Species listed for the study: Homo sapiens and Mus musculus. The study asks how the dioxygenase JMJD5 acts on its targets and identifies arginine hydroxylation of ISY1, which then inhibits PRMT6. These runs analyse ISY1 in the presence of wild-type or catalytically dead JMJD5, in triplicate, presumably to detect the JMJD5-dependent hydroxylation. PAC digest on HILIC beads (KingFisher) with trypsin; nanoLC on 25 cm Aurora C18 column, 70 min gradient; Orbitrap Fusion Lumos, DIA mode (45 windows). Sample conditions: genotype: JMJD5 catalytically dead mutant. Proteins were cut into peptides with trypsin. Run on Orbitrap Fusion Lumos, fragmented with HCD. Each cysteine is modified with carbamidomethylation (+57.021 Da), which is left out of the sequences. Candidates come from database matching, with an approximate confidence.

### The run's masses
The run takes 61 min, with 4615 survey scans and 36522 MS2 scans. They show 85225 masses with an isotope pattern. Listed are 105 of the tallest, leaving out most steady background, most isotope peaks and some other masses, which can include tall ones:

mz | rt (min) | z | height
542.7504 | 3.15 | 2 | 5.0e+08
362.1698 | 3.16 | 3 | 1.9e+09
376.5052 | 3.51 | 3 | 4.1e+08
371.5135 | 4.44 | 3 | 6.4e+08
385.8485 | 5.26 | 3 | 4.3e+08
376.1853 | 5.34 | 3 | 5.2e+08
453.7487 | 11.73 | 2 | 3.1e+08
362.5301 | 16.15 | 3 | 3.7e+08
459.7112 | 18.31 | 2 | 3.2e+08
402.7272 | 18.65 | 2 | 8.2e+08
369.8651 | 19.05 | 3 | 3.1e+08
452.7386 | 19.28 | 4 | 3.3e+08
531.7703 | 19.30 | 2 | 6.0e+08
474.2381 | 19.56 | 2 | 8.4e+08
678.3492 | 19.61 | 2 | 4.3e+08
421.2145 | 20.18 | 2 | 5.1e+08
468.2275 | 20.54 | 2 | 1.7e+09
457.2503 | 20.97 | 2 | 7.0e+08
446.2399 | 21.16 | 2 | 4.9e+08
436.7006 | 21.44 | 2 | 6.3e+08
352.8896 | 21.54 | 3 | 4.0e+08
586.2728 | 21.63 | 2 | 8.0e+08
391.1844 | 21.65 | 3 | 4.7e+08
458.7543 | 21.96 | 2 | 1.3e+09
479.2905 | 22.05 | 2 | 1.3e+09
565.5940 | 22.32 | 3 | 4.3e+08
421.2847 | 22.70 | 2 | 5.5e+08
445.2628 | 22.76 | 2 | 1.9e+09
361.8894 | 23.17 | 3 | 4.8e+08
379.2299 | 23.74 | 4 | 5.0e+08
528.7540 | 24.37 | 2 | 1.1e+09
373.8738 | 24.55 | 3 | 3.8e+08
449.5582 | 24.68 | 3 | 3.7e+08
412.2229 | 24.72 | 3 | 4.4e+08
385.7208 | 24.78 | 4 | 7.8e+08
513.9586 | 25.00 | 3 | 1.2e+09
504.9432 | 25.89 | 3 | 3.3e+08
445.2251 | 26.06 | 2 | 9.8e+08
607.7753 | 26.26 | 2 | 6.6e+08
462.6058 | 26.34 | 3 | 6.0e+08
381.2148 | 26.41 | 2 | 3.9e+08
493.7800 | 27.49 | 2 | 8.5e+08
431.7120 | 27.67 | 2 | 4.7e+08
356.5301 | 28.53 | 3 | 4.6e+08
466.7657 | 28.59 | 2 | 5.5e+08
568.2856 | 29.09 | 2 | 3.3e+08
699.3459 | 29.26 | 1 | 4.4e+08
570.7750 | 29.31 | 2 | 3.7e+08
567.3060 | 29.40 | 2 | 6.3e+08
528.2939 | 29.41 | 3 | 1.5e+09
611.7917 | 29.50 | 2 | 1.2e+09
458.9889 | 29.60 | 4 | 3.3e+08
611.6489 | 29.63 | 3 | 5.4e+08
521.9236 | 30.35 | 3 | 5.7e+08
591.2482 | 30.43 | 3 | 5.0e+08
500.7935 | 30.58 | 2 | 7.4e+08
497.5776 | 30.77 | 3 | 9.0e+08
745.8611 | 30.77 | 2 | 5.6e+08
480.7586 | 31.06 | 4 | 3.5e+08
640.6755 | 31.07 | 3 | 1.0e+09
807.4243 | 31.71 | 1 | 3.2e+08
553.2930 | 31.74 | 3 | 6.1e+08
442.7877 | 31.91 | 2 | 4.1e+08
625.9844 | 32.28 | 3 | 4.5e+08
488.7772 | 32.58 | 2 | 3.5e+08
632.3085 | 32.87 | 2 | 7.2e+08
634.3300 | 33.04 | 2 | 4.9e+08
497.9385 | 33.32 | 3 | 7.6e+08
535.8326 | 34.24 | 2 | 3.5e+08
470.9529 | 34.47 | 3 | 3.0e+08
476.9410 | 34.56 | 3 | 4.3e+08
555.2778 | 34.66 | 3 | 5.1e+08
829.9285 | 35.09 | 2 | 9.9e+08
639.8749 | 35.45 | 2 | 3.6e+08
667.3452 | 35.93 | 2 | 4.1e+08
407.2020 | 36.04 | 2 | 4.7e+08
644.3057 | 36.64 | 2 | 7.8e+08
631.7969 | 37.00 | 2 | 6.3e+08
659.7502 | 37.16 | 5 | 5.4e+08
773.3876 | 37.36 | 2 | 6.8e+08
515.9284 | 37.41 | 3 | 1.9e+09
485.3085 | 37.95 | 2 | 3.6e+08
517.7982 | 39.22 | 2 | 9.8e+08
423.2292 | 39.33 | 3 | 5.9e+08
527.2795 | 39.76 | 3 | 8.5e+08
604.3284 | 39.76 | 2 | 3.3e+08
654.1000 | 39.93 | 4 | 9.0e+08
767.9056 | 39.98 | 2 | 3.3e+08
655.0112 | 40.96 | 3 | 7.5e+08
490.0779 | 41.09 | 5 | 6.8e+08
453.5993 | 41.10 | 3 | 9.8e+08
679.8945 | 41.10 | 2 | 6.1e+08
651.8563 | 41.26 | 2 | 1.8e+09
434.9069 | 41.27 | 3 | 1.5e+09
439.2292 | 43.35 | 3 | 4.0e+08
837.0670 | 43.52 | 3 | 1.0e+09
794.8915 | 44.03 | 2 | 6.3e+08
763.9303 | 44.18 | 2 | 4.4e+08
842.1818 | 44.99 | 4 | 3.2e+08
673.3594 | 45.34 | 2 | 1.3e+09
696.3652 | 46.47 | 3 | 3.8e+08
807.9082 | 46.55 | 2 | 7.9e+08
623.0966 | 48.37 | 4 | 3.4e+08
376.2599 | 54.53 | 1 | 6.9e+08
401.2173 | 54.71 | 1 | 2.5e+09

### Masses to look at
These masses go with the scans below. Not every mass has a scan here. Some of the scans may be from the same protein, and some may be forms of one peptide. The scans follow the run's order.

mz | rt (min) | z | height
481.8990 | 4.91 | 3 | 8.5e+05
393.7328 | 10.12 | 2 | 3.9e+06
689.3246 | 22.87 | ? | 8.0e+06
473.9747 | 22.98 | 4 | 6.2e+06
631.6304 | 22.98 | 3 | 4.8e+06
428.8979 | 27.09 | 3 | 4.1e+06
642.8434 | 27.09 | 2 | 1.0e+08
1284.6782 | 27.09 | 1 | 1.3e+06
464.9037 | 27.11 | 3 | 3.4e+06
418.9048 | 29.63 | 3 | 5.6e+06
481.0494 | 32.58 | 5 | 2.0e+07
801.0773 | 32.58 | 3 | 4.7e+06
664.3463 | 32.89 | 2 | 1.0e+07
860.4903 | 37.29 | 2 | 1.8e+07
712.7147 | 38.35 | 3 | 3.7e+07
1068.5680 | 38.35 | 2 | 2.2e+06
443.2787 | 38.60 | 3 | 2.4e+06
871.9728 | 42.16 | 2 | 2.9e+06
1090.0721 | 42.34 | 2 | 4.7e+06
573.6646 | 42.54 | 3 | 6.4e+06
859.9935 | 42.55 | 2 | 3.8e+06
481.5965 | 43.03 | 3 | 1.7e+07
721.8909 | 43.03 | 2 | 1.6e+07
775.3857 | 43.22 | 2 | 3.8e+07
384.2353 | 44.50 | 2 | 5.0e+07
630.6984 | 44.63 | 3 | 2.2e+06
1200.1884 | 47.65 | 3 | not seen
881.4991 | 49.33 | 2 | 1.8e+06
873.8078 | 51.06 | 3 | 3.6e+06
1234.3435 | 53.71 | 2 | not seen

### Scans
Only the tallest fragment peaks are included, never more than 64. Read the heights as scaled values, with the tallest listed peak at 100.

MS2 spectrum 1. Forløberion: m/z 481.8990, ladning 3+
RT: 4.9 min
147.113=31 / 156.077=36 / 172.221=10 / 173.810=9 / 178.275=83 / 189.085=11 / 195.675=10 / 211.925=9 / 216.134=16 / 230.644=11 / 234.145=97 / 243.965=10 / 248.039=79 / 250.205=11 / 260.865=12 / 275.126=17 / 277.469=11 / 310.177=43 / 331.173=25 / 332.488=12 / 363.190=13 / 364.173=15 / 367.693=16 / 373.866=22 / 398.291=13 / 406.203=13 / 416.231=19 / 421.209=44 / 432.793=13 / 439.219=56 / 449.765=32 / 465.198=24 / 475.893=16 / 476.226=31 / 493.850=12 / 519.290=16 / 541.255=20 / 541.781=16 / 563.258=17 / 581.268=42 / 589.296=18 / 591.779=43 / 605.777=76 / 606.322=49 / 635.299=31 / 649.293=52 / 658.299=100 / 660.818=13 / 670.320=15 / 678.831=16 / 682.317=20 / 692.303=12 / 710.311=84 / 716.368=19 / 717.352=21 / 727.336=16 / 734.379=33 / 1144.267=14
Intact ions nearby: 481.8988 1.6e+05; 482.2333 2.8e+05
Peptide call: SSRYSEQSRESK (high)
Source protein: Pre-mRNA-splicing factor CWC22 homolog (CWC22, Q9HCG8)
Assigned peaks: y1 at 147.113, y2-H2O at 216.134, y2 at 234.145, b3 at 331.173, y3 at 363.190, y6^2+ at 367.693, parent-H2O^3+ at 475.893, parent-NH3^3+ at 476.226, y4 at 519.290, b9^2+ at 541.255, b5-H2O at 563.258, b5 at 581.268, y5-NH3 at 589.296, b10^2+ at 605.777, y5 at 606.322, b11^2+ at 649.293, y11-NH3^2+ at 670.320, y11^2+ at 678.831, a6 at 682.317, b6-H2O at 692.303, b6 at 710.311, y6-H2O at 716.368, y6-NH3 at 717.352, y6 at 734.379

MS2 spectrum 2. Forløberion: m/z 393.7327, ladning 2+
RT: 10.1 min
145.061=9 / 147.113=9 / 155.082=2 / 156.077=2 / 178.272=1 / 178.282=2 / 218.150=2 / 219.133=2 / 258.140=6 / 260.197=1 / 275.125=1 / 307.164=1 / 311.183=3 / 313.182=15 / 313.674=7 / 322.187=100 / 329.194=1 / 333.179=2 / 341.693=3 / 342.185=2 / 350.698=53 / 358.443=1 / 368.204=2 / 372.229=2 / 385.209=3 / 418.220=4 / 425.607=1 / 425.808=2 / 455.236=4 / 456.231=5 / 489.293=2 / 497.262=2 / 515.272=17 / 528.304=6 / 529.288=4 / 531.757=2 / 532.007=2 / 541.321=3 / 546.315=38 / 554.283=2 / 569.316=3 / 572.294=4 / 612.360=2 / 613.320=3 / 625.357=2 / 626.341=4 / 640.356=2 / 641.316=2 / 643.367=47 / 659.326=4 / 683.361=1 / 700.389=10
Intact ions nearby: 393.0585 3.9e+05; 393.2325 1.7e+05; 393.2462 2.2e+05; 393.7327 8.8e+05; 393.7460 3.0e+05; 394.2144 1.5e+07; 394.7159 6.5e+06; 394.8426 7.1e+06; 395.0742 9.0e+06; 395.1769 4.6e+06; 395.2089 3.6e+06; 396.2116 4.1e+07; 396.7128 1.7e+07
Peptide call: not identified

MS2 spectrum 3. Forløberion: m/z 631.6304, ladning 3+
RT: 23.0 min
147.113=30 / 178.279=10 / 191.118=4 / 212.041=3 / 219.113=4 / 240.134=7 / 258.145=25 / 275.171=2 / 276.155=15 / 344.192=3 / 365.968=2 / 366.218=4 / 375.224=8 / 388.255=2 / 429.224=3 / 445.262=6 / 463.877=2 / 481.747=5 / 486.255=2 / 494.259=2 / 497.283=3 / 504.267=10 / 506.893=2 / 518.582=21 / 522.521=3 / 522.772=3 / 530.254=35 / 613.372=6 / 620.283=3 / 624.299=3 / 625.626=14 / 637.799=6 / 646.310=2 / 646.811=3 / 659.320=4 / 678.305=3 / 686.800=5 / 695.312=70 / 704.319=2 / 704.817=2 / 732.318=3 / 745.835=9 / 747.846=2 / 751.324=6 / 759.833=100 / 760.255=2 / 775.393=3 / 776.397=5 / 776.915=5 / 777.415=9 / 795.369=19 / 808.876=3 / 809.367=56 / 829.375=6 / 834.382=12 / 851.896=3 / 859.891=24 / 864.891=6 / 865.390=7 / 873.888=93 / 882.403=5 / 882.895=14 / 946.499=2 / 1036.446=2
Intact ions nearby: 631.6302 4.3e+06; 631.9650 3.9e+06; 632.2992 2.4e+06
Peptide call: FAYRYRSDSQDEVEK (high)
Source protein: Mitochondrial fission regulator 1 (MTFR1, Q15390)
Assigned peaks: y1 at 147.113, a2 at 191.118, b2 at 219.113, y2-H2O at 258.145, y2 at 276.155, y3 at 375.224, b6^2+ at 429.224, y4-H2O at 486.255, y4 at 504.267, b8^2+ at 530.254, parent-H2O^3+ at 625.626, b10^2+ at 637.799, y11^2+ at 678.305, b11-NH3^2+ at 686.800, b11^2+ at 695.312, y12-NH3^2+ at 747.846, b12-NH3^2+ at 751.324, b12^2+ at 759.833, b13^2+ at 809.367, y13-NH3^2+ at 829.375, y7 at 834.382, b14-H2O^2+ at 864.891, b14-H2O^2+ M+1 at 865.390, b14^2+ at 873.888, y9 at 1036.446

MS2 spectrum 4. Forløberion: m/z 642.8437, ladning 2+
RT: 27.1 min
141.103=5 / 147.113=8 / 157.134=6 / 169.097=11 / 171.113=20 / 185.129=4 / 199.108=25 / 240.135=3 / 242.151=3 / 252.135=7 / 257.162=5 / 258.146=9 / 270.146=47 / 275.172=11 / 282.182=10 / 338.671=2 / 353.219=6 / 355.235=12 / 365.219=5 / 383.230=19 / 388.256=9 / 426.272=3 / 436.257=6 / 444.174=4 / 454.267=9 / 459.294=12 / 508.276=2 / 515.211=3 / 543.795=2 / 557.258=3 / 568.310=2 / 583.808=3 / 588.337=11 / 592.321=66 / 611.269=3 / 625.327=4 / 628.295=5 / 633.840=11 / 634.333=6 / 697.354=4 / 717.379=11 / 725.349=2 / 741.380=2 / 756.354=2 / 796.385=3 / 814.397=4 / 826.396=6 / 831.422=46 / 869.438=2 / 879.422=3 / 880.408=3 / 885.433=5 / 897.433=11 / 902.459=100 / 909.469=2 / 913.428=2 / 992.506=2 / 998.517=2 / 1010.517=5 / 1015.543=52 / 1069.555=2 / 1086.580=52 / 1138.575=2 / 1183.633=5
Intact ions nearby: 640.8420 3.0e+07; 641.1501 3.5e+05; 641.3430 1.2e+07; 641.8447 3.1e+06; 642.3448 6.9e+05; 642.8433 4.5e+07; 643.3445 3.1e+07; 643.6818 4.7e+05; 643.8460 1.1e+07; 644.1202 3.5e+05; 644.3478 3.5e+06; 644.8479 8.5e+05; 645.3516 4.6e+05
Peptide call: TPALANEEALQK (high)
Source protein: Mitochondrial fission regulator 1 (MTFR1, Q15390)
Assigned peaks: int. PA-CO at 141.103, y1 at 147.113, int. AL-CO at 157.134, int. PA at 169.097, a2 at 171.113, int. AL at 185.129, b2 at 199.108, a3 at 242.151, b3-H2O at 252.135, y2-H2O at 257.162, y2-NH3 at 258.146, b3 at 270.146, y2 at 275.172, int. PAL at 282.182, int. PALA at 353.219, a4 at 355.235, b4-H2O at 365.219, b4 at 383.230, y3 at 388.256, a5 at 426.272, b5-H2O at 436.257, int. ANEE at 444.174, b5 at 454.267, y4 at 459.294, y9^2+ at 508.276, y10^2+ at 543.795, b6 at 568.310, y11-NH3^2+ at 583.808, y5 at 588.337, y11^2+ at 592.321, parent-H2O^2+ at 633.840, parent-NH3^2+ at 634.333, b7 at 697.354, y6 at 717.379, y7-NH3 at 814.397, b8 at 826.396, y7 at 831.422, a9 at 869.438, b9-H2O at 879.422, b9-NH3 at 880.408, y8-NH3 at 885.433, b9 at 897.433, y8 at 902.459, b10-H2O at 992.506, y9-NH3 at 998.517, b10 at 1010.517, y9 at 1015.543, y10-NH3 at 1069.555, y10 at 1086.580, b11 at 1138.575, y11 at 1183.633

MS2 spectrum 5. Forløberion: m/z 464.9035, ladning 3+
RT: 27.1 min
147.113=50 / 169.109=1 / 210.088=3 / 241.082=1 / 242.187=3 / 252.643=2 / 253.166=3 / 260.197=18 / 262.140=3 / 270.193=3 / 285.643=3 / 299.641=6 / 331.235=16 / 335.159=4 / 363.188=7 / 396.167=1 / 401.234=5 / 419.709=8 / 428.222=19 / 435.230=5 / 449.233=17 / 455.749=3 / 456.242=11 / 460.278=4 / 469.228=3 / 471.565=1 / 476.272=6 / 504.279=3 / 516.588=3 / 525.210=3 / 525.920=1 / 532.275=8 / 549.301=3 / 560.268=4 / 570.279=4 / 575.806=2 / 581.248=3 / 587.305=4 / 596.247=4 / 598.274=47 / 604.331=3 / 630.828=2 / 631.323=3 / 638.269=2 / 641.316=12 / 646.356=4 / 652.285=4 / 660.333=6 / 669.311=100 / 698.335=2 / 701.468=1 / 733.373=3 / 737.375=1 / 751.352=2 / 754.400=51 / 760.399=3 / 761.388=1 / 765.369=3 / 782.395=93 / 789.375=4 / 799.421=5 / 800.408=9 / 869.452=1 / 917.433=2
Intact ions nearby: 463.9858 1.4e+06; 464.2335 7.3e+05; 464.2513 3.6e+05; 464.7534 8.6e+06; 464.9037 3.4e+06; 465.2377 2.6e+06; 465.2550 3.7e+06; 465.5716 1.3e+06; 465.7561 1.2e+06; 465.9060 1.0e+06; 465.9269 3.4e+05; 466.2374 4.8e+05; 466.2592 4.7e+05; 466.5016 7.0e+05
Peptide call: LRMMQEQITDK (high)
Source protein: Pre-mRNA-splicing factor CWC22 homolog (CWC22, Q9HCG8)
Assigned peaks: y1 at 147.113, b2-NH3 at 253.166, y2 at 262.140, b2 at 270.193, y3 at 363.188, b3 at 401.234, y4 at 476.272, a4 at 504.279, b4 at 532.275, y5-NH3 at 587.305, y5 at 604.331, b5 at 660.333, y6 at 733.373, b6 at 789.375, b7 at 917.433

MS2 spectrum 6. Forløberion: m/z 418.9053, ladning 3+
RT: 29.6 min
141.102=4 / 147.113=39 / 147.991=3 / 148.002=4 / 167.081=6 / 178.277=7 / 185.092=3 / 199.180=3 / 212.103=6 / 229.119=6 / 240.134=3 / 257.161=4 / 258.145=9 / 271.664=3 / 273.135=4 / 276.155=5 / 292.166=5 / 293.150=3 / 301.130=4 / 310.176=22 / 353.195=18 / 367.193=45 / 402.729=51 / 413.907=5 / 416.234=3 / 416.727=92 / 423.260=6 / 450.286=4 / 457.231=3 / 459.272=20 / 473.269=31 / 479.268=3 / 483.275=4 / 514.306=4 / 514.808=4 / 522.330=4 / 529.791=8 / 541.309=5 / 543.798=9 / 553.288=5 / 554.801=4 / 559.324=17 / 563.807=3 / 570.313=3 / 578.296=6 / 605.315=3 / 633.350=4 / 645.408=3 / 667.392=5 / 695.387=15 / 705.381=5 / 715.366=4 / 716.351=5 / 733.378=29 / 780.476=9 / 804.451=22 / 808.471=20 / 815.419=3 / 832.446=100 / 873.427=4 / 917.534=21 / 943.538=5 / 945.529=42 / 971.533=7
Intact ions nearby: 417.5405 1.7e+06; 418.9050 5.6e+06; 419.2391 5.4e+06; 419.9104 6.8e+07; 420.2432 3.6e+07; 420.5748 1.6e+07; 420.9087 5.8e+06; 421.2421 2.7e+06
Peptide call: HYRLYVIYK (high)
Source protein: U2 small nuclear ribonucleoprotein A' (SNRPA1, P09661)
Assigned peaks: y1 at 147.113, b3^2+ at 229.119, a2 at 273.135, y2-H2O at 292.166, y2-NH3 at 293.150, b2 at 301.130, y2 at 310.176, b5^2+ at 367.193, b6^2+ at 416.727, y3 at 423.260, b3 at 457.231, b7^2+ at 473.269, y4 at 522.330, b4-NH3 at 553.288, b8^2+ at 554.801, y8^2+ at 559.324, b4 at 570.313, a5 at 705.381, b5-H2O at 715.366, b5-NH3 at 716.351, b5 at 733.378, a6 at 804.451, b6-NH3 at 815.419, b6 at 832.446, a7 at 917.534, b7 at 945.529

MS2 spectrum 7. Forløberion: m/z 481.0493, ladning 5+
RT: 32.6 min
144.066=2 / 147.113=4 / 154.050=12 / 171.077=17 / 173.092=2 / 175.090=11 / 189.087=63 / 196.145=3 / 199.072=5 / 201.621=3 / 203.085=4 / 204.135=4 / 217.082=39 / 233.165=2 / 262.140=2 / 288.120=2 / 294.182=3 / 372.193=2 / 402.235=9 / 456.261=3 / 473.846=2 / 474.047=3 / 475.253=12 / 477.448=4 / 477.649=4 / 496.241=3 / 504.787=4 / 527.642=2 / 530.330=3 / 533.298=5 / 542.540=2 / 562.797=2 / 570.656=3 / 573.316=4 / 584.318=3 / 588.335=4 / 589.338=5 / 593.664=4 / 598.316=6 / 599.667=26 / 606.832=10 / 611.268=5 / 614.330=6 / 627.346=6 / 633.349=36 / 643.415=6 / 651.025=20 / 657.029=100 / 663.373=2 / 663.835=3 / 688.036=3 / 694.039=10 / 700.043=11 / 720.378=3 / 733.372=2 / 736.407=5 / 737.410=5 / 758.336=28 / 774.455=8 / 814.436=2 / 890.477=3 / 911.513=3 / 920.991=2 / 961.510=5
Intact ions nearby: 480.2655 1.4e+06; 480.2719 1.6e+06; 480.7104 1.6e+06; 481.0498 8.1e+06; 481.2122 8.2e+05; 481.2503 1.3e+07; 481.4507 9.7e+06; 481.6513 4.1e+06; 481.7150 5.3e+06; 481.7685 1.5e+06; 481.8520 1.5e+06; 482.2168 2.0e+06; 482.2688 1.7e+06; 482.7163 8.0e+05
Peptide call: SESEATSERVLFGPHMLKPTGK (high)
Source protein: Mitochondrial fission regulator 1 (MTFR1, Q15390)
Assigned peaks: y1 at 147.113, int. AT at 173.092, a2 at 189.087, b2-H2O at 199.072, y4^2+ at 201.621, y2 at 204.135, b2 at 217.082, int. SEA at 288.120, y4 at 402.235, y8^2+ at 456.261, parent-H2O^5+ at 477.448, parent-NH3^5+ at 477.649, y9^2+ at 504.787, y14^3+ at 527.642, y5 at 530.330, y10^2+ at 533.298, y15^3+ at 570.656, y11-NH3^2+ at 598.316, y16^3+ at 599.667, y11^2+ at 606.832, y17^3+ at 633.349, y6 at 643.415, y18^3+ at 657.029, y12^2+ at 663.373, y19^3+ at 700.043, b20^3+ at 733.372, y7 at 774.455, y16-NH3^2+ at 890.477, y8 at 911.513

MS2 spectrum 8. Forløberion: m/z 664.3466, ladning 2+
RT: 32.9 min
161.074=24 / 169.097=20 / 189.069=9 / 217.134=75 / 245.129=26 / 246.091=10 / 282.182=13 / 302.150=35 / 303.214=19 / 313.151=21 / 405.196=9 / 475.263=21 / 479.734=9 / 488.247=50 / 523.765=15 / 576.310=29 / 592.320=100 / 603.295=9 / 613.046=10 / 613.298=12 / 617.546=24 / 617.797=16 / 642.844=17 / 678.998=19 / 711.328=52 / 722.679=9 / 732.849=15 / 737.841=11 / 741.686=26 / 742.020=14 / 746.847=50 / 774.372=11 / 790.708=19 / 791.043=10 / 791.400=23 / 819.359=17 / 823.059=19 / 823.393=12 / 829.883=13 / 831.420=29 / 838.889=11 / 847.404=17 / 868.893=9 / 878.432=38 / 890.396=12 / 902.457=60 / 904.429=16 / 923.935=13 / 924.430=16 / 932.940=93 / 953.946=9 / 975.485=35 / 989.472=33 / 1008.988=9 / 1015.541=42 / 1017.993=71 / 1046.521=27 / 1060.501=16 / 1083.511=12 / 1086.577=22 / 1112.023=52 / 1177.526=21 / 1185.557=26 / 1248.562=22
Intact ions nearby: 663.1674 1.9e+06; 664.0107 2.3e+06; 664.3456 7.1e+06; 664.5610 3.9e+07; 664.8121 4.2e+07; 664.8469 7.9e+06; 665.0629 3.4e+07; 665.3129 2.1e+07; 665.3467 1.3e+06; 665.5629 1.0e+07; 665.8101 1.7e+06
Peptide call: [Carbamyl]-TPALANEEALQK (low)
Source protein: Mitochondrial fission regulator 1 (MTFR1, Q15390), if the peptide is right
Assigned peaks: b3 at 313.151, y11^2+ at 592.320, y7 at 831.420, y8 at 902.457, y9 at 1015.541, y10 at 1086.577

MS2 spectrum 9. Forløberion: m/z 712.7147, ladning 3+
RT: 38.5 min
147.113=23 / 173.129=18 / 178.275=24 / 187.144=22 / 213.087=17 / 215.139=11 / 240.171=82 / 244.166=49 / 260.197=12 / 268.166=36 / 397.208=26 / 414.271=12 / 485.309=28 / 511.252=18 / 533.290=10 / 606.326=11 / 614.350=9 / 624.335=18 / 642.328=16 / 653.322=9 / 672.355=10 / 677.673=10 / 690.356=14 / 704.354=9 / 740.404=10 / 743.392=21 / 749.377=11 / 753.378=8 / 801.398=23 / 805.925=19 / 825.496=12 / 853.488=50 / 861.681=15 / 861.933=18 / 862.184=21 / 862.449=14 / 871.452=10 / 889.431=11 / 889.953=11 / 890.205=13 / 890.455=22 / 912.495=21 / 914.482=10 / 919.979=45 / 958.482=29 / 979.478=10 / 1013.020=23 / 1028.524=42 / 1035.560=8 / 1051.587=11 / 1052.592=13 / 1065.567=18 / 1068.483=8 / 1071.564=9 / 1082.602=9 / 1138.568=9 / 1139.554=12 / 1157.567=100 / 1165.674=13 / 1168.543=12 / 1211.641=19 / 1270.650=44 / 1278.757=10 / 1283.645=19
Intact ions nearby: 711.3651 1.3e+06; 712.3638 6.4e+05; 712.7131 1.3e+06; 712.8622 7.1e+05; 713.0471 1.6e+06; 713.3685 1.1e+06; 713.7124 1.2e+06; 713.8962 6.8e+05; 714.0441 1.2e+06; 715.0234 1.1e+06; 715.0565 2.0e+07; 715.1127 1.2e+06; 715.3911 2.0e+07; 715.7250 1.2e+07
Peptide call: APSRQISLPDLSQEEPQLK (high)
Source protein: Mitochondrial fission regulator 1 (MTFR1, Q15390)
Assigned peaks: y1 at 147.113, y2 at 260.197, y4 at 485.309, b10^2+ at 533.290, y5 at 614.350, b12-H2O^2+ at 624.335, y11^2+ at 642.328, y12-NH3^2+ at 690.356, b7 at 740.404, y6 at 743.392, b14-NH3^2+ at 753.378, a8 at 825.496, b8 at 853.488, y7 at 871.452, y8 at 958.482, b10 at 1065.567, y9 at 1071.564, y11 at 1283.645

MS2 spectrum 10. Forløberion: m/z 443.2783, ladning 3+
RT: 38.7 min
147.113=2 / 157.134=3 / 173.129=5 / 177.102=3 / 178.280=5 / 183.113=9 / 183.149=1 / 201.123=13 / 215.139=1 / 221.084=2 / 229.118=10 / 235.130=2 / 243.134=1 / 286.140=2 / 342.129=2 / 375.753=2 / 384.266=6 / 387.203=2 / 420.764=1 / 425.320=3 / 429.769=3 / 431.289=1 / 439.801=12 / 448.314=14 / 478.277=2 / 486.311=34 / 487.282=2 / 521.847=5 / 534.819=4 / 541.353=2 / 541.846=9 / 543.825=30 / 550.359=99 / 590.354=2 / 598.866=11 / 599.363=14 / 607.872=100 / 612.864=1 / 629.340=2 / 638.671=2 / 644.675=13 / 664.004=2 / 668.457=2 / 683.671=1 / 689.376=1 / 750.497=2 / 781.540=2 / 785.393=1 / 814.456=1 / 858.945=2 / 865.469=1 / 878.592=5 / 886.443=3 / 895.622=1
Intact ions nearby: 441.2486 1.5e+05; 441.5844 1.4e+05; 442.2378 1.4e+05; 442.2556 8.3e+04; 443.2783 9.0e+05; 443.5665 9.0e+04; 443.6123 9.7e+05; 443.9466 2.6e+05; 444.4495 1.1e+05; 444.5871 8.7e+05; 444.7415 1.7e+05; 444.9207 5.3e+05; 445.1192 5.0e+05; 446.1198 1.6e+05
Peptide call: LDGFPLLRRLK (high)
Source protein: U2 small nuclear ribonucleoprotein A' (SNRPA1, P09661)
Assigned peaks: y1 at 147.113, a2 at 201.123, b2 at 229.118, b3 at 286.140, y7-NH3^2+ at 439.801, y7^2+ at 448.314, y8^2+ at 521.847, b9^2+ at 534.819, y9-NH3^2+ at 541.846, y9^2+ at 550.359, y10-H2O^2+ at 598.866, y10-NH3^2+ at 599.363, y10^2+ at 607.872, y5-NH3 at 668.457, y6-NH3 at 781.540, y7-NH3 at 878.592, y7 at 895.622

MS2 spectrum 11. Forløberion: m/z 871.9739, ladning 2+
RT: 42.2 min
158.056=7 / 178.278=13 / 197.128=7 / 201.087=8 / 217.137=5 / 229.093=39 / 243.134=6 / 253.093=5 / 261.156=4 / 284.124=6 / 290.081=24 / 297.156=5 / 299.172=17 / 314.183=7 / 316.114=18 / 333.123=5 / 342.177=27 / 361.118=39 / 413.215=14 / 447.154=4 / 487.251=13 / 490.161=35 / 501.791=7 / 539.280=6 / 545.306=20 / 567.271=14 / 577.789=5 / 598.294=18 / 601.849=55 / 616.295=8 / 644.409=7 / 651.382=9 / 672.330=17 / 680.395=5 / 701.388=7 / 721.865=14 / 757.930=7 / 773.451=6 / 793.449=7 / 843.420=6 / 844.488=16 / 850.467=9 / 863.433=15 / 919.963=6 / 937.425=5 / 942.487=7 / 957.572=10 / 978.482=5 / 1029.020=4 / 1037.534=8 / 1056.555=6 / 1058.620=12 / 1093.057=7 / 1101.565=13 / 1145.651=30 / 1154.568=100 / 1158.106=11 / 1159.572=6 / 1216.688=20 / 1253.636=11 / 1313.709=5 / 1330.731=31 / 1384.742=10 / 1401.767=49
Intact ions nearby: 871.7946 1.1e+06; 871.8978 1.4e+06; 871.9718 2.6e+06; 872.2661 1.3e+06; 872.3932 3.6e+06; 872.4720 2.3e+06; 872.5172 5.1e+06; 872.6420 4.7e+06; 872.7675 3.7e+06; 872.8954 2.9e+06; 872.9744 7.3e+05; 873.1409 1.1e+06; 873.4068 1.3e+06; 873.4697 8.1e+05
Peptide call: [Carbamyl]-NAIANASTLAEVERLK (fairly high)
Source protein: U2 small nuclear ribonucleoprotein A' (SNRPA1, P09661)
Assigned peaks: b1 at 158.056, b2 at 229.093, int. IAN at 299.172, a3 at 314.183, b3 at 342.177, b4 at 413.215, b6 at 598.294, y5 at 644.409, y13^2+ at 701.388, y14^2+ at 757.930, y6 at 773.451, y15^2+ at 793.449, y7 at 844.488, y8 at 957.572, y9 at 1058.620, y10 at 1145.651, y11 at 1216.688, y12-NH3 at 1313.709, y12 at 1330.731, y13-NH3 at 1384.742, y13 at 1401.767

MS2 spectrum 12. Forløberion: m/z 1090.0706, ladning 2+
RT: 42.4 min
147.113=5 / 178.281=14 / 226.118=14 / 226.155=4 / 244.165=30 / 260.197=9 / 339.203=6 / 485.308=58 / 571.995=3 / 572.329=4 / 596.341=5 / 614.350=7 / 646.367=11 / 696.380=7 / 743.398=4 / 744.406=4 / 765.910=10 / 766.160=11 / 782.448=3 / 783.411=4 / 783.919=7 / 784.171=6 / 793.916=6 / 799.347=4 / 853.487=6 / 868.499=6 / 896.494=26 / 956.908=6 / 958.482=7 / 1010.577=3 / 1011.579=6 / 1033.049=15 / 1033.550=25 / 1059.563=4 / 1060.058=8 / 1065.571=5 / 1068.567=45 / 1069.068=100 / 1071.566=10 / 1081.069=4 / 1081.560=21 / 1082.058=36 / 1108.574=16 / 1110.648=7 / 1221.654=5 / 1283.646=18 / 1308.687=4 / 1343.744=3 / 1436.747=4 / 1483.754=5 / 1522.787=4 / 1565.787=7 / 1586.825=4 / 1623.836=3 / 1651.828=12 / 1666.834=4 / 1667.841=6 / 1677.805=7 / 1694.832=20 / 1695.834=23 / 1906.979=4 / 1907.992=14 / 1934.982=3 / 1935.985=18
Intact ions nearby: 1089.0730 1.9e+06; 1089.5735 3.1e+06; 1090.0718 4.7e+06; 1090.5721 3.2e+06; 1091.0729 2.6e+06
Against scan 9, this peptide measures about 43.00 Da heavier. Recurring here: that scan's y1, y2, y4, y5, y6, y8, y9 and y11. Moved by the same mass: scan 9's b7 to 783.411, b8 to 896.494, b10 to 1108.574.
Peptide call: [Carbamyl]-APSRQISLPDLSQEEPQLK (medium)
Source protein: Mitochondrial fission regulator 1 (MTFR1, Q15390), if the peptide is right
Assigned peaks: y1 at 147.113, y2 at 260.197, int. PQL at 339.203, y4 at 485.308, y5-H2O at 596.341, y5 at 614.350, b6 at 696.380, y6 at 743.398, b7 at 783.411, a8 at 868.499, b8 at 896.494, y8 at 958.482, y18^2+ at 1033.049, y18^2+ M+1 at 1033.550, y9 at 1071.566, parent-H2O^2+ at 1081.069, parent-NH3^2+ at 1081.560, parent-NH3^2+ M+1 at 1082.058, b10 at 1108.574, b11 at 1221.654, y11 at 1283.646, b12 at 1308.687, b13 at 1436.747, y13 at 1483.754, b14 at 1565.787, a15 at 1666.834, a15 M+1 at 1667.841, b15-NH3 at 1677.805, b15 at 1694.832, b15 M+1 at 1695.834

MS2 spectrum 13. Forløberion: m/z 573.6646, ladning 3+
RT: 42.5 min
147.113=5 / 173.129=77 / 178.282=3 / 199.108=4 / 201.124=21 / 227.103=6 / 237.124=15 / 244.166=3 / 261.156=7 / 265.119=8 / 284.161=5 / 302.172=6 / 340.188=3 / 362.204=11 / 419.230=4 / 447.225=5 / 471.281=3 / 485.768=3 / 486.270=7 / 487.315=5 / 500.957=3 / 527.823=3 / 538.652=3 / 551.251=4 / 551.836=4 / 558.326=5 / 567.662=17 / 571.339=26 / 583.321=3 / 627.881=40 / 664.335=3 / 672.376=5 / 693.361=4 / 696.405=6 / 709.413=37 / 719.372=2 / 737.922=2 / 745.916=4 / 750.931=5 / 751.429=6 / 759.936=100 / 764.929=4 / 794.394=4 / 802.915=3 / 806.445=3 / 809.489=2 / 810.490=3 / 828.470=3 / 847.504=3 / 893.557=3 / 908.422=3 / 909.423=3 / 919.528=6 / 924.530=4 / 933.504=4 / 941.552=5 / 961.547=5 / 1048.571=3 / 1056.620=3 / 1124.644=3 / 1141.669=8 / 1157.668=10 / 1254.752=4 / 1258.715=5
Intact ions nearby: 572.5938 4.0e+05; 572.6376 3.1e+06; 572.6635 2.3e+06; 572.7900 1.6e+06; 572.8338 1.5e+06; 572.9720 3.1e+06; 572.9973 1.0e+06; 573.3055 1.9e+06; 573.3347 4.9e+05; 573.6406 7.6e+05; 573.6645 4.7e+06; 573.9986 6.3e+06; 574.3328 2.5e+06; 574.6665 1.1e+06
Peptide call: SLTYLSILRNPVTNK (high)
Source protein: U2 small nuclear ribonucleoprotein A' (SNRPA1, P09661)
Assigned peaks: y1 at 147.113, a2 at 173.129, b2 at 201.124, int. TY-CO at 237.124, y2 at 261.156, int. TY at 265.119, b3-H2O at 284.161, b3 at 302.172, y3 at 362.204, b4-H2O at 447.225, y8^2+ at 471.281, y9^2+ at 527.823, y5 at 558.326, parent-H2O^3+ at 567.662, y10^2+ at 571.339, y11^2+ at 627.881, y12^2+ at 709.413, y13-H2O^2+ at 750.931, y13-NH3^2+ at 751.429, y13^2+ at 759.936, y7 at 828.470, y8-NH3 at 924.530, y8 at 941.552, y10-NH3 at 1124.644, y10 at 1141.669, y11 at 1254.752, b11 at 1258.715
Probably mixed in: IPRSELLNELMDSAK (3+, m/z 572.64): y5 at 551.251, b5 at 583.321, y6 at 664.335, b6 at 696.405, b7 at 809.489

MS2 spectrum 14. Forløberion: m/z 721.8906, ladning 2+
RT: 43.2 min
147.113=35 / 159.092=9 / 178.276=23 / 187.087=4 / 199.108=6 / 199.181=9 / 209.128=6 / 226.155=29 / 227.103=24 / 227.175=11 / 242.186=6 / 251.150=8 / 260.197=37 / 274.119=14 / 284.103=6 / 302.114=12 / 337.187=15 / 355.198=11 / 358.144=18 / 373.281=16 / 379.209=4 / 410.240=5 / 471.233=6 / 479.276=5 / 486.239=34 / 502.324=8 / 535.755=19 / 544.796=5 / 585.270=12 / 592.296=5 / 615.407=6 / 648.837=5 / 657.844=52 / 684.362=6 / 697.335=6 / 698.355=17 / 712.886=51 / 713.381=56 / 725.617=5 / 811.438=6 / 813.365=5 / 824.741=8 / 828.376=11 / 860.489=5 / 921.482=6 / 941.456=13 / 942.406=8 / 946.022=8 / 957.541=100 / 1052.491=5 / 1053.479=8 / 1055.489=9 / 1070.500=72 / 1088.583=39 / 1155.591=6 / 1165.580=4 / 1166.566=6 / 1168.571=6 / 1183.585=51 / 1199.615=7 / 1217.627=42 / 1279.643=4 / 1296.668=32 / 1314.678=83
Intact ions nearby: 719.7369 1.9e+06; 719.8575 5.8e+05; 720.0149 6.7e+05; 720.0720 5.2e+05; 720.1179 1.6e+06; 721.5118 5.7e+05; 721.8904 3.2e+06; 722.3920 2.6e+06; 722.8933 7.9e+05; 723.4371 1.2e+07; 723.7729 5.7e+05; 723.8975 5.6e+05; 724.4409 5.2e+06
Peptide call: KPEMPNMLEILK (high)
Source protein: Mitochondrial fission regulator 1 (MTFR1, Q15390)
Assigned peaks: y1 at 147.113, int. PE-CO at 199.108, int. IL-CO at 199.181, b2-NH3 at 209.128, b2 at 226.155, int. PE at 227.103, int. IL at 227.175, y2-H2O at 242.186, y2 at 260.197, b3-H2O at 337.187, b3 at 355.198, int. PEM at 358.144, y3 at 373.281, b8^2+ at 471.233, y8^2+ at 479.276, b4 at 486.239, y4 at 502.324, b9^2+ at 535.755, y9^2+ at 544.796, int. PNMLE at 585.270, b10^2+ at 592.296, y5 at 615.407, b11^2+ at 648.837, y11^2+ at 657.844, b6 at 697.335, int. PNMLEI at 698.355, parent-H2O^2+ at 712.886, parent-NH3^2+ at 713.381, b7 at 828.376, y7 at 860.489, b8 at 941.456, y8 at 957.541, b9-H2O at 1052.491, b9-NH3 at 1053.479, b9 at 1070.500, y9 at 1088.583, a10 at 1155.591, b10-H2O at 1165.580, b10-NH3 at 1166.566, b10 at 1183.585, y10-H2O at 1199.615, y10 at 1217.627, b11-NH3 at 1279.643, b11 at 1296.668, y11 at 1314.678

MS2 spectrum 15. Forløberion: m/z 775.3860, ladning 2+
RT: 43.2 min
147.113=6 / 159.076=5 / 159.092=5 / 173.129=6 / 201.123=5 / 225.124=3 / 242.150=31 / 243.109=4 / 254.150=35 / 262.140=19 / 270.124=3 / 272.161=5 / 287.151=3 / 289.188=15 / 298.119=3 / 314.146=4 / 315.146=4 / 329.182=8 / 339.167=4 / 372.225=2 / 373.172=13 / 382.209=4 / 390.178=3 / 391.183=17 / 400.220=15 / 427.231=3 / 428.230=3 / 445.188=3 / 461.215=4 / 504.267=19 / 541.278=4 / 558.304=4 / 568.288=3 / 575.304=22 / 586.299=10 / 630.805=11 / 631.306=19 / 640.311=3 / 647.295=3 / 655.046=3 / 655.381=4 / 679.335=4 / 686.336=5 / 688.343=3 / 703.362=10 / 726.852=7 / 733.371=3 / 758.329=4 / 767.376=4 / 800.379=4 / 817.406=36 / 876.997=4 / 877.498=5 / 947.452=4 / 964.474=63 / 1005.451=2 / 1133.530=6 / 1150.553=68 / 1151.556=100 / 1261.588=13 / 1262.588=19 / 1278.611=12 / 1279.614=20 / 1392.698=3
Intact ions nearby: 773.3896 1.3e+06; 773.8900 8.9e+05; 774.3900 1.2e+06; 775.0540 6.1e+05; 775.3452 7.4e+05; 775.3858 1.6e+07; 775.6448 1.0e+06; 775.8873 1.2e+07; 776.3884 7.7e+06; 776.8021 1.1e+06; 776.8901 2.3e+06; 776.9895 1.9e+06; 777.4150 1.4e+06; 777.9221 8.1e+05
Peptide call: ASLQWFNQALEDK (high)
Source protein: Nuclear envelope pore membrane protein POM 121 (POM121, Q96HA1) (or a close relative)
Assigned peaks: y1 at 147.113, b2 at 159.076, Imm-W at 159.092, int. SL-CO at 173.129, int. SL at 201.123, int. LQ at 242.150, int. NQ at 243.109, b3-H2O at 254.150, y2 at 262.140, b3 at 272.161, int. QW-CO at 287.151, int. NQA at 314.146, int. QW at 315.146, int. SLQ at 329.182, a4 at 372.225, y3-H2O at 373.172, b4-H2O at 382.209, int. FNQ at 390.178, y3 at 391.183, b4 at 400.220, int. NQAL at 427.231, int. LQW at 428.230, int. FNQA at 461.215, y4 at 504.267, a5 at 558.304, b5-H2O at 568.288, y5 at 575.304, b5 at 586.299, y10-H2O^2+ at 630.805, y6-NH3 at 686.336, y6 at 703.362, b6 at 733.371, y7-NH3 at 800.379, y7 at 817.406, y8-NH3 at 947.452, y8 at 964.474, y9-NH3 at 1133.530, y9 at 1150.553, y10-NH3 at 1261.588, y10-NH3 M+1 at 1262.588, y10 at 1278.611

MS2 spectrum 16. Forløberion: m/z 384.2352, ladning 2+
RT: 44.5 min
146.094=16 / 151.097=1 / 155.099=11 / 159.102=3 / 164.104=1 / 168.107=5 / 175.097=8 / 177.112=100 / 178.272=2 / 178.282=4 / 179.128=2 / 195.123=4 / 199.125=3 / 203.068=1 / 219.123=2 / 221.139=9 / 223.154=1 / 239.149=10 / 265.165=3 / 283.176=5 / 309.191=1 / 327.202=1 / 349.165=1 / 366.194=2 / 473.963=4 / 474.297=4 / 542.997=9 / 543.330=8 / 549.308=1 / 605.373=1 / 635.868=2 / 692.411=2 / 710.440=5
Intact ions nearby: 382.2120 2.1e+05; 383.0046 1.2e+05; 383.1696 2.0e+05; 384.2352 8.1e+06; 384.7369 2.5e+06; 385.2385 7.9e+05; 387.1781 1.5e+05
Peptide call: unassigned

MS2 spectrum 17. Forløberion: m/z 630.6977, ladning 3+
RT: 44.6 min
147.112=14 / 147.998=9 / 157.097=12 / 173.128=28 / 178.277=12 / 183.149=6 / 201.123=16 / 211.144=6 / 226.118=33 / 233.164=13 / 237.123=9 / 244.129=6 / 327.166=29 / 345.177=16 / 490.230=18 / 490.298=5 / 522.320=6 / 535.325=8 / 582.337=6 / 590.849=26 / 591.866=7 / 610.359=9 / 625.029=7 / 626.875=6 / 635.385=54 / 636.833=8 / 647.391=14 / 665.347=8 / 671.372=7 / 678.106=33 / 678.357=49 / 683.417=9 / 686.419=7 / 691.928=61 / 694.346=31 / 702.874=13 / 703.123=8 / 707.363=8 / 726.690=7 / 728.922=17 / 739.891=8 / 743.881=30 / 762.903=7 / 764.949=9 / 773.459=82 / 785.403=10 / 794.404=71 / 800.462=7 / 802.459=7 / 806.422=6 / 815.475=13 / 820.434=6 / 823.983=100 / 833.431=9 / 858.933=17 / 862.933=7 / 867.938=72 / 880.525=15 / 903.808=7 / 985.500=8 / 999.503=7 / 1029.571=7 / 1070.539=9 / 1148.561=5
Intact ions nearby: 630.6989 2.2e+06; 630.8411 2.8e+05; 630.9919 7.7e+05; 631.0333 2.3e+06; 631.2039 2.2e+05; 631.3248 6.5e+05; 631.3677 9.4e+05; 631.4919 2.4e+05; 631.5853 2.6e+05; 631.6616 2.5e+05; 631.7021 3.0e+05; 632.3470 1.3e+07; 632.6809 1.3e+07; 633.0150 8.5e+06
Peptide call: [Carbamyl]-SLTYLSILRNPVTNKK (fairly high)
Source protein: U2 small nuclear ribonucleoprotein A' (SNRPA1, P09661)
Assigned peaks: y1 at 147.112, int. LS-CO at 173.128, int. LS at 201.123, b2-H2O at 226.118, b2 at 244.129, b3-H2O at 327.166, b3 at 345.177, b4-H2O at 490.230, y4 at 490.298, y9^2+ at 535.325, y10^2+ at 591.866, parent-NH3^3+ at 625.029, y11-NH3^2+ at 626.875, y11^2+ at 635.385, y12-NH3^2+ at 683.417, y6 at 686.419, y12^2+ at 691.928, y13-NH3^2+ at 764.949, y13^2+ at 773.459, y7 at 800.462, y14-NH3^2+ at 815.475, y14^2+ at 823.983, y15^2+ at 880.525

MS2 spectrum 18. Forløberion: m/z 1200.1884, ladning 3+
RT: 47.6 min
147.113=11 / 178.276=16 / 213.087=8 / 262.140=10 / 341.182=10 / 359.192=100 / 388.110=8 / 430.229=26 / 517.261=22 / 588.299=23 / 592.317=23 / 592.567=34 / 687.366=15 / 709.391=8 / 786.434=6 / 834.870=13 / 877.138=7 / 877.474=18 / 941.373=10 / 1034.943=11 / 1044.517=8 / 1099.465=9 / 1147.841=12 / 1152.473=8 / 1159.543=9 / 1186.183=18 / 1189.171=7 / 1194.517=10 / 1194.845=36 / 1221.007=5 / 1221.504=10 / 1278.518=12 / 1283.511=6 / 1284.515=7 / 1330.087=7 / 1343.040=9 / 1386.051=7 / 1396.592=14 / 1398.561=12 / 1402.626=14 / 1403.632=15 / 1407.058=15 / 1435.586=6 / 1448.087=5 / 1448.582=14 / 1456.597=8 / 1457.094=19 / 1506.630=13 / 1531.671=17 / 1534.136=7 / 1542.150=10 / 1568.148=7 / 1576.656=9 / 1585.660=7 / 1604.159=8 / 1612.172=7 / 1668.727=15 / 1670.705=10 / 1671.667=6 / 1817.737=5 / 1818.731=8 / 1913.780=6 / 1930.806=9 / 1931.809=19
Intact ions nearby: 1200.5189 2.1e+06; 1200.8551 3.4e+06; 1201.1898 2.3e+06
Peptide call: [Carbamyl]-DNDFSYRPNMICNFLHENEDEEVVASAPDK (medium)
Source protein: General transcription factor 3C polypeptide 6 (GTF3C6, Q969F1), if the peptide is right
Assigned peaks: y1 at 147.113, int. PD at 213.087, y2 at 262.140, y3-H2O at 341.182, y3 at 359.192, b3 at 388.110, y4 at 430.229, y5 at 517.261, y6 at 588.299, y7 at 687.366, y8 at 786.434, y15^2+ at 834.870, b7 at 941.373, y10 at 1044.517, b9 at 1152.473, y11 at 1159.543, parent-NH3^3+ at 1194.517, parent-NH3^3+ M+1 at 1194.845, b10 at 1283.511, b10 M+1 at 1284.515, b11 at 1396.592, b22-NH3^2+ at 1398.561, y13 at 1402.626, y13 M+1 at 1403.632, b22^2+ at 1407.058, b23-NH3^2+ at 1448.087, b23-NH3^2+ M+1 at 1448.582, b23^2+ at 1456.597, b23^2+ M+1 at 1457.094, y14 at 1531.671, b26-NH3^2+ at 1576.656, b27-NH3^2+ at 1612.172, y15 at 1668.727, b14 at 1817.737, b14 M+1 at 1818.731, b15-NH3 at 1913.780, b15 at 1930.806, b15 M+1 at 1931.809

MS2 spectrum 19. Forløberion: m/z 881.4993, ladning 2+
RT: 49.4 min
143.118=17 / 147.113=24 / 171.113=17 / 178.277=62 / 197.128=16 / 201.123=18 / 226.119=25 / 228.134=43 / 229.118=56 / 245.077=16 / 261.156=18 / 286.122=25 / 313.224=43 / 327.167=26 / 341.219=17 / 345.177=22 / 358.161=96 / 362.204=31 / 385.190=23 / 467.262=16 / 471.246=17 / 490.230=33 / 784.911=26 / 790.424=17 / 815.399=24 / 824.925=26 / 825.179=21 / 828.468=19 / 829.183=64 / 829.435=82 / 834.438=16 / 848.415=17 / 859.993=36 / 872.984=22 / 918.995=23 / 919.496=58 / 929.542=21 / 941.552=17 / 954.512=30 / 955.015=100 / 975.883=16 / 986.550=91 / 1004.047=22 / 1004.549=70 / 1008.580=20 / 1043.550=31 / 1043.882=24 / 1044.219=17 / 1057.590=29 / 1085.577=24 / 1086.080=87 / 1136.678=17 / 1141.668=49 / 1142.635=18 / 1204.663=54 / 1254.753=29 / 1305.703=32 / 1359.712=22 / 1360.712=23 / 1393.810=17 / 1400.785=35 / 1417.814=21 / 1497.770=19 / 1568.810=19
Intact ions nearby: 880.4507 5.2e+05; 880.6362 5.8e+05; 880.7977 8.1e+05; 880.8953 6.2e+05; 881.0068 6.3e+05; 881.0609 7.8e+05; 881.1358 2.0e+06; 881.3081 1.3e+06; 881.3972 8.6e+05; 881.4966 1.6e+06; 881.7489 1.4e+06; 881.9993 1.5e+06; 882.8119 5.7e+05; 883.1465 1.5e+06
Against scan 13, this peptide measures about 43.01 Da heavier. Recurring here: that scan's y1, y2, y3, y7, y8, y10 and y11. Moved by the same mass: scan 13's b3 to 345.177.
Peptide call: [Carbamyl]-SLTYLSILRNPVTNK (medium)
Source protein: U2 small nuclear ribonucleoprotein A' (SNRPA1, P09661), if the peptide is right
Assigned peaks: y1 at 147.113, b2-H2O at 226.119, y2 at 261.156, b3-H2O at 327.167, b3 at 345.177, y3 at 362.204, b4-H2O at 490.230, y7 at 828.468, parent-NH3^2+ at 872.984, y8 at 941.552, y10 at 1141.668, b10 at 1204.663, y11 at 1254.753, b12 at 1400.785, y12 at 1417.814

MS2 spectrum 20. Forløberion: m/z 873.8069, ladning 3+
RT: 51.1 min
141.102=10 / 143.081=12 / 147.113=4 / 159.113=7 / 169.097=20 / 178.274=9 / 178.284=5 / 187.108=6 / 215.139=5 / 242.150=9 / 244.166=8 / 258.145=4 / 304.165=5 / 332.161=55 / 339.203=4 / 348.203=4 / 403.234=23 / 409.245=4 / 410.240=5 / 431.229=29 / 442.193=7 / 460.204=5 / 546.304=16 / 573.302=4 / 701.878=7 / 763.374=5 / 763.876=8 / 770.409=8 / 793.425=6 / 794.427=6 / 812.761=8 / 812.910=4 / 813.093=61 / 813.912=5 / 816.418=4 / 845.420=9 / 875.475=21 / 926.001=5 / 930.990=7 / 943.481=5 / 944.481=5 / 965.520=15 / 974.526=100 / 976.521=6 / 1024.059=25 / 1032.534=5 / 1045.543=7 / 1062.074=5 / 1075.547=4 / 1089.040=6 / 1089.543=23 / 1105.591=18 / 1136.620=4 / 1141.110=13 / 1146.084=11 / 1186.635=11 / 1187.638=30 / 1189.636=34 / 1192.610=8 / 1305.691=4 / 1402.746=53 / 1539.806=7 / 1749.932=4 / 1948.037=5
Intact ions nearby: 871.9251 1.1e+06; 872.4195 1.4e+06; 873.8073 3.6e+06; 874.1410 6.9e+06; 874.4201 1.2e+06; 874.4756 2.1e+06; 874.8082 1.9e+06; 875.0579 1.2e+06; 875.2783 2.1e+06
Peptide call: [Carbamyl]-VVPAYVPTPIHPIFGGATHSAFGLK (medium)
Source protein: Nuclear envelope pore membrane protein POM 121 (POM121, Q96HA1), if the peptide is right
Assigned peaks: int. PA-CO at 141.102, b1 at 143.081, y1 at 147.113, y3^2+ at 159.113, int. PA at 169.097, b2 at 242.150, int. PAY at 332.161, b3 at 339.203, int. PIH at 348.203, int. PTPI at 409.245, b4 at 410.240, int. VPAY at 431.229, int. PTPIH at 546.304, b5 at 573.302, y14^2+ at 701.878, y15^2+ at 770.409, y23^3+ at 793.425, y17^2+ at 875.475, y18^2+ at 926.001, y19-H2O^2+ at 965.520, y19^2+ at 974.526, y20^2+ at 1024.059, y11 at 1045.543, y21^2+ at 1105.591, y22^2+ at 1141.110, y23^2+ at 1189.636, y12 at 1192.610, y13 at 1305.691, y14 at 1402.746, y15 at 1539.806, y17 at 1749.932, y19 at 1948.037

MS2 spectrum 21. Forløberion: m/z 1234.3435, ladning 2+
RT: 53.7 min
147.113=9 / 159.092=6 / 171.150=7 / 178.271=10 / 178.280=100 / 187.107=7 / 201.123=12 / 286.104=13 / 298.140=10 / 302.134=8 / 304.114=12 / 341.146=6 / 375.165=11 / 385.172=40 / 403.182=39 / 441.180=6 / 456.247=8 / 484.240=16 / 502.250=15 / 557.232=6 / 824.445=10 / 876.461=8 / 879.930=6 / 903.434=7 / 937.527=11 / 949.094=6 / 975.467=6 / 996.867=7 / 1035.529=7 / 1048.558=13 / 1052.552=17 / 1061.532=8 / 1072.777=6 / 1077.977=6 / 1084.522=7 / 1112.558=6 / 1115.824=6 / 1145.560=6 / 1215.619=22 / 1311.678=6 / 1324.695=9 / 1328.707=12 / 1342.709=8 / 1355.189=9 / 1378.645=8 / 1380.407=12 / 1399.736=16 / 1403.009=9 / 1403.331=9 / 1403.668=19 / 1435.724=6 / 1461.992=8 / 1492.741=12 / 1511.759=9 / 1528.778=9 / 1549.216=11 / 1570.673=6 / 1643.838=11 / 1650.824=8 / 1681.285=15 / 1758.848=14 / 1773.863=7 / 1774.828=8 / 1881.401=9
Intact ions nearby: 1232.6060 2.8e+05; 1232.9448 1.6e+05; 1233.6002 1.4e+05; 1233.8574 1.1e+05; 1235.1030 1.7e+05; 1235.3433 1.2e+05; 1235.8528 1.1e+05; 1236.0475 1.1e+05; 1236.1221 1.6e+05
Peptide call: unknown

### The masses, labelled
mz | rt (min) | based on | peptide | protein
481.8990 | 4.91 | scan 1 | SSRYSEQSRESK | CWC22
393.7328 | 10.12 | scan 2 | unassigned | -
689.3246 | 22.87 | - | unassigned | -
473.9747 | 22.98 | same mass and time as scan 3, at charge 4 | FAYRYRSDSQDEVEK | MTFR1
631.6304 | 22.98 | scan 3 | FAYRYRSDSQDEVEK | MTFR1
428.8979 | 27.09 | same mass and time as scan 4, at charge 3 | TPALANEEALQK | MTFR1
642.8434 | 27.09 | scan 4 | TPALANEEALQK | MTFR1
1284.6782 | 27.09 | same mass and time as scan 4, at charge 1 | TPALANEEALQK | MTFR1
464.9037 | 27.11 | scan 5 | LRMMQEQITDK | CWC22
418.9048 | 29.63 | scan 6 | HYRLYVIYK | SNRPA1
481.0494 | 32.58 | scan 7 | SESEATSERVLFGPHMLKPTGK | MTFR1
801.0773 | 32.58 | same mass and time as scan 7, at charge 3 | SESEATSERVLFGPHMLKPTGK | MTFR1
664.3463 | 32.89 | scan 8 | [Carbamyl]-TPALANEEALQK (only a guess) | MTFR1, if the peptide is right
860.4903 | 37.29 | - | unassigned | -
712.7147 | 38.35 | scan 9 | APSRQISLPDLSQEEPQLK | MTFR1
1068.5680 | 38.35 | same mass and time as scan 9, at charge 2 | APSRQISLPDLSQEEPQLK | MTFR1
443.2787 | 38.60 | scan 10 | LDGFPLLRRLK | SNRPA1
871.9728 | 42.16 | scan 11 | [Carbamyl]-NAIANASTLAEVERLK | SNRPA1
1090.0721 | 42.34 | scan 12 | [Carbamyl]-APSRQISLPDLSQEEPQLK (uncertain) | MTFR1, if the peptide is right
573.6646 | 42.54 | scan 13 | SLTYLSILRNPVTNK | SNRPA1
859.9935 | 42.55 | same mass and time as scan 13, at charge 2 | SLTYLSILRNPVTNK | SNRPA1
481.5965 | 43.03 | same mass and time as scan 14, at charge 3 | KPEMPNMLEILK | MTFR1
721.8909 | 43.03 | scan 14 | KPEMPNMLEILK | MTFR1
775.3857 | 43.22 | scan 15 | ASLQWFNQALEDK | POM121 (or a close relative)
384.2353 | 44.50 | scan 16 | unassigned | -
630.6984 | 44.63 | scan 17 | [Carbamyl]-SLTYLSILRNPVTNKK | SNRPA1
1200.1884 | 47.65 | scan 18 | [Carbamyl]-DNDFSYRPNMICNFLHENEDEEVVASAPDK (uncertain) | GTF3C6, if the peptide is right
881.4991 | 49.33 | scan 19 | [Carbamyl]-SLTYLSILRNPVTNK (uncertain) | SNRPA1, if the peptide is right
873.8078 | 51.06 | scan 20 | [Carbamyl]-VVPAYVPTPIHPIFGGATHSAFGLK (uncertain) | POM121, if the peptide is right
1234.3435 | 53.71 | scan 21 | unassigned | -

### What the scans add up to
- Scans 1 and 5: 2 peptides of Pre-mRNA-splicing factor CWC22 homolog (CWC22, Q9HCG8). These scans cover residues 139-149 and 882-893 of its 908 residues.
- Scans 3, 4, 7, 9 and 14: 5 peptides of Mitochondrial fission regulator 1 (MTFR1, Q15390). These scans cover residues 113-143, 232-243, 282-296 and 301-322 of its 333 residues. Scans 8 and 12 may belong here too.
- Scans 6, 10, 11, 13 and 17: 5 peptides of U2 small nuclear ribonucleoprotein A' (SNRPA1, P09661). These scans cover residues 57-67, 114-138 and 206-221 of its 255 residues. Scan 19 may belong here too.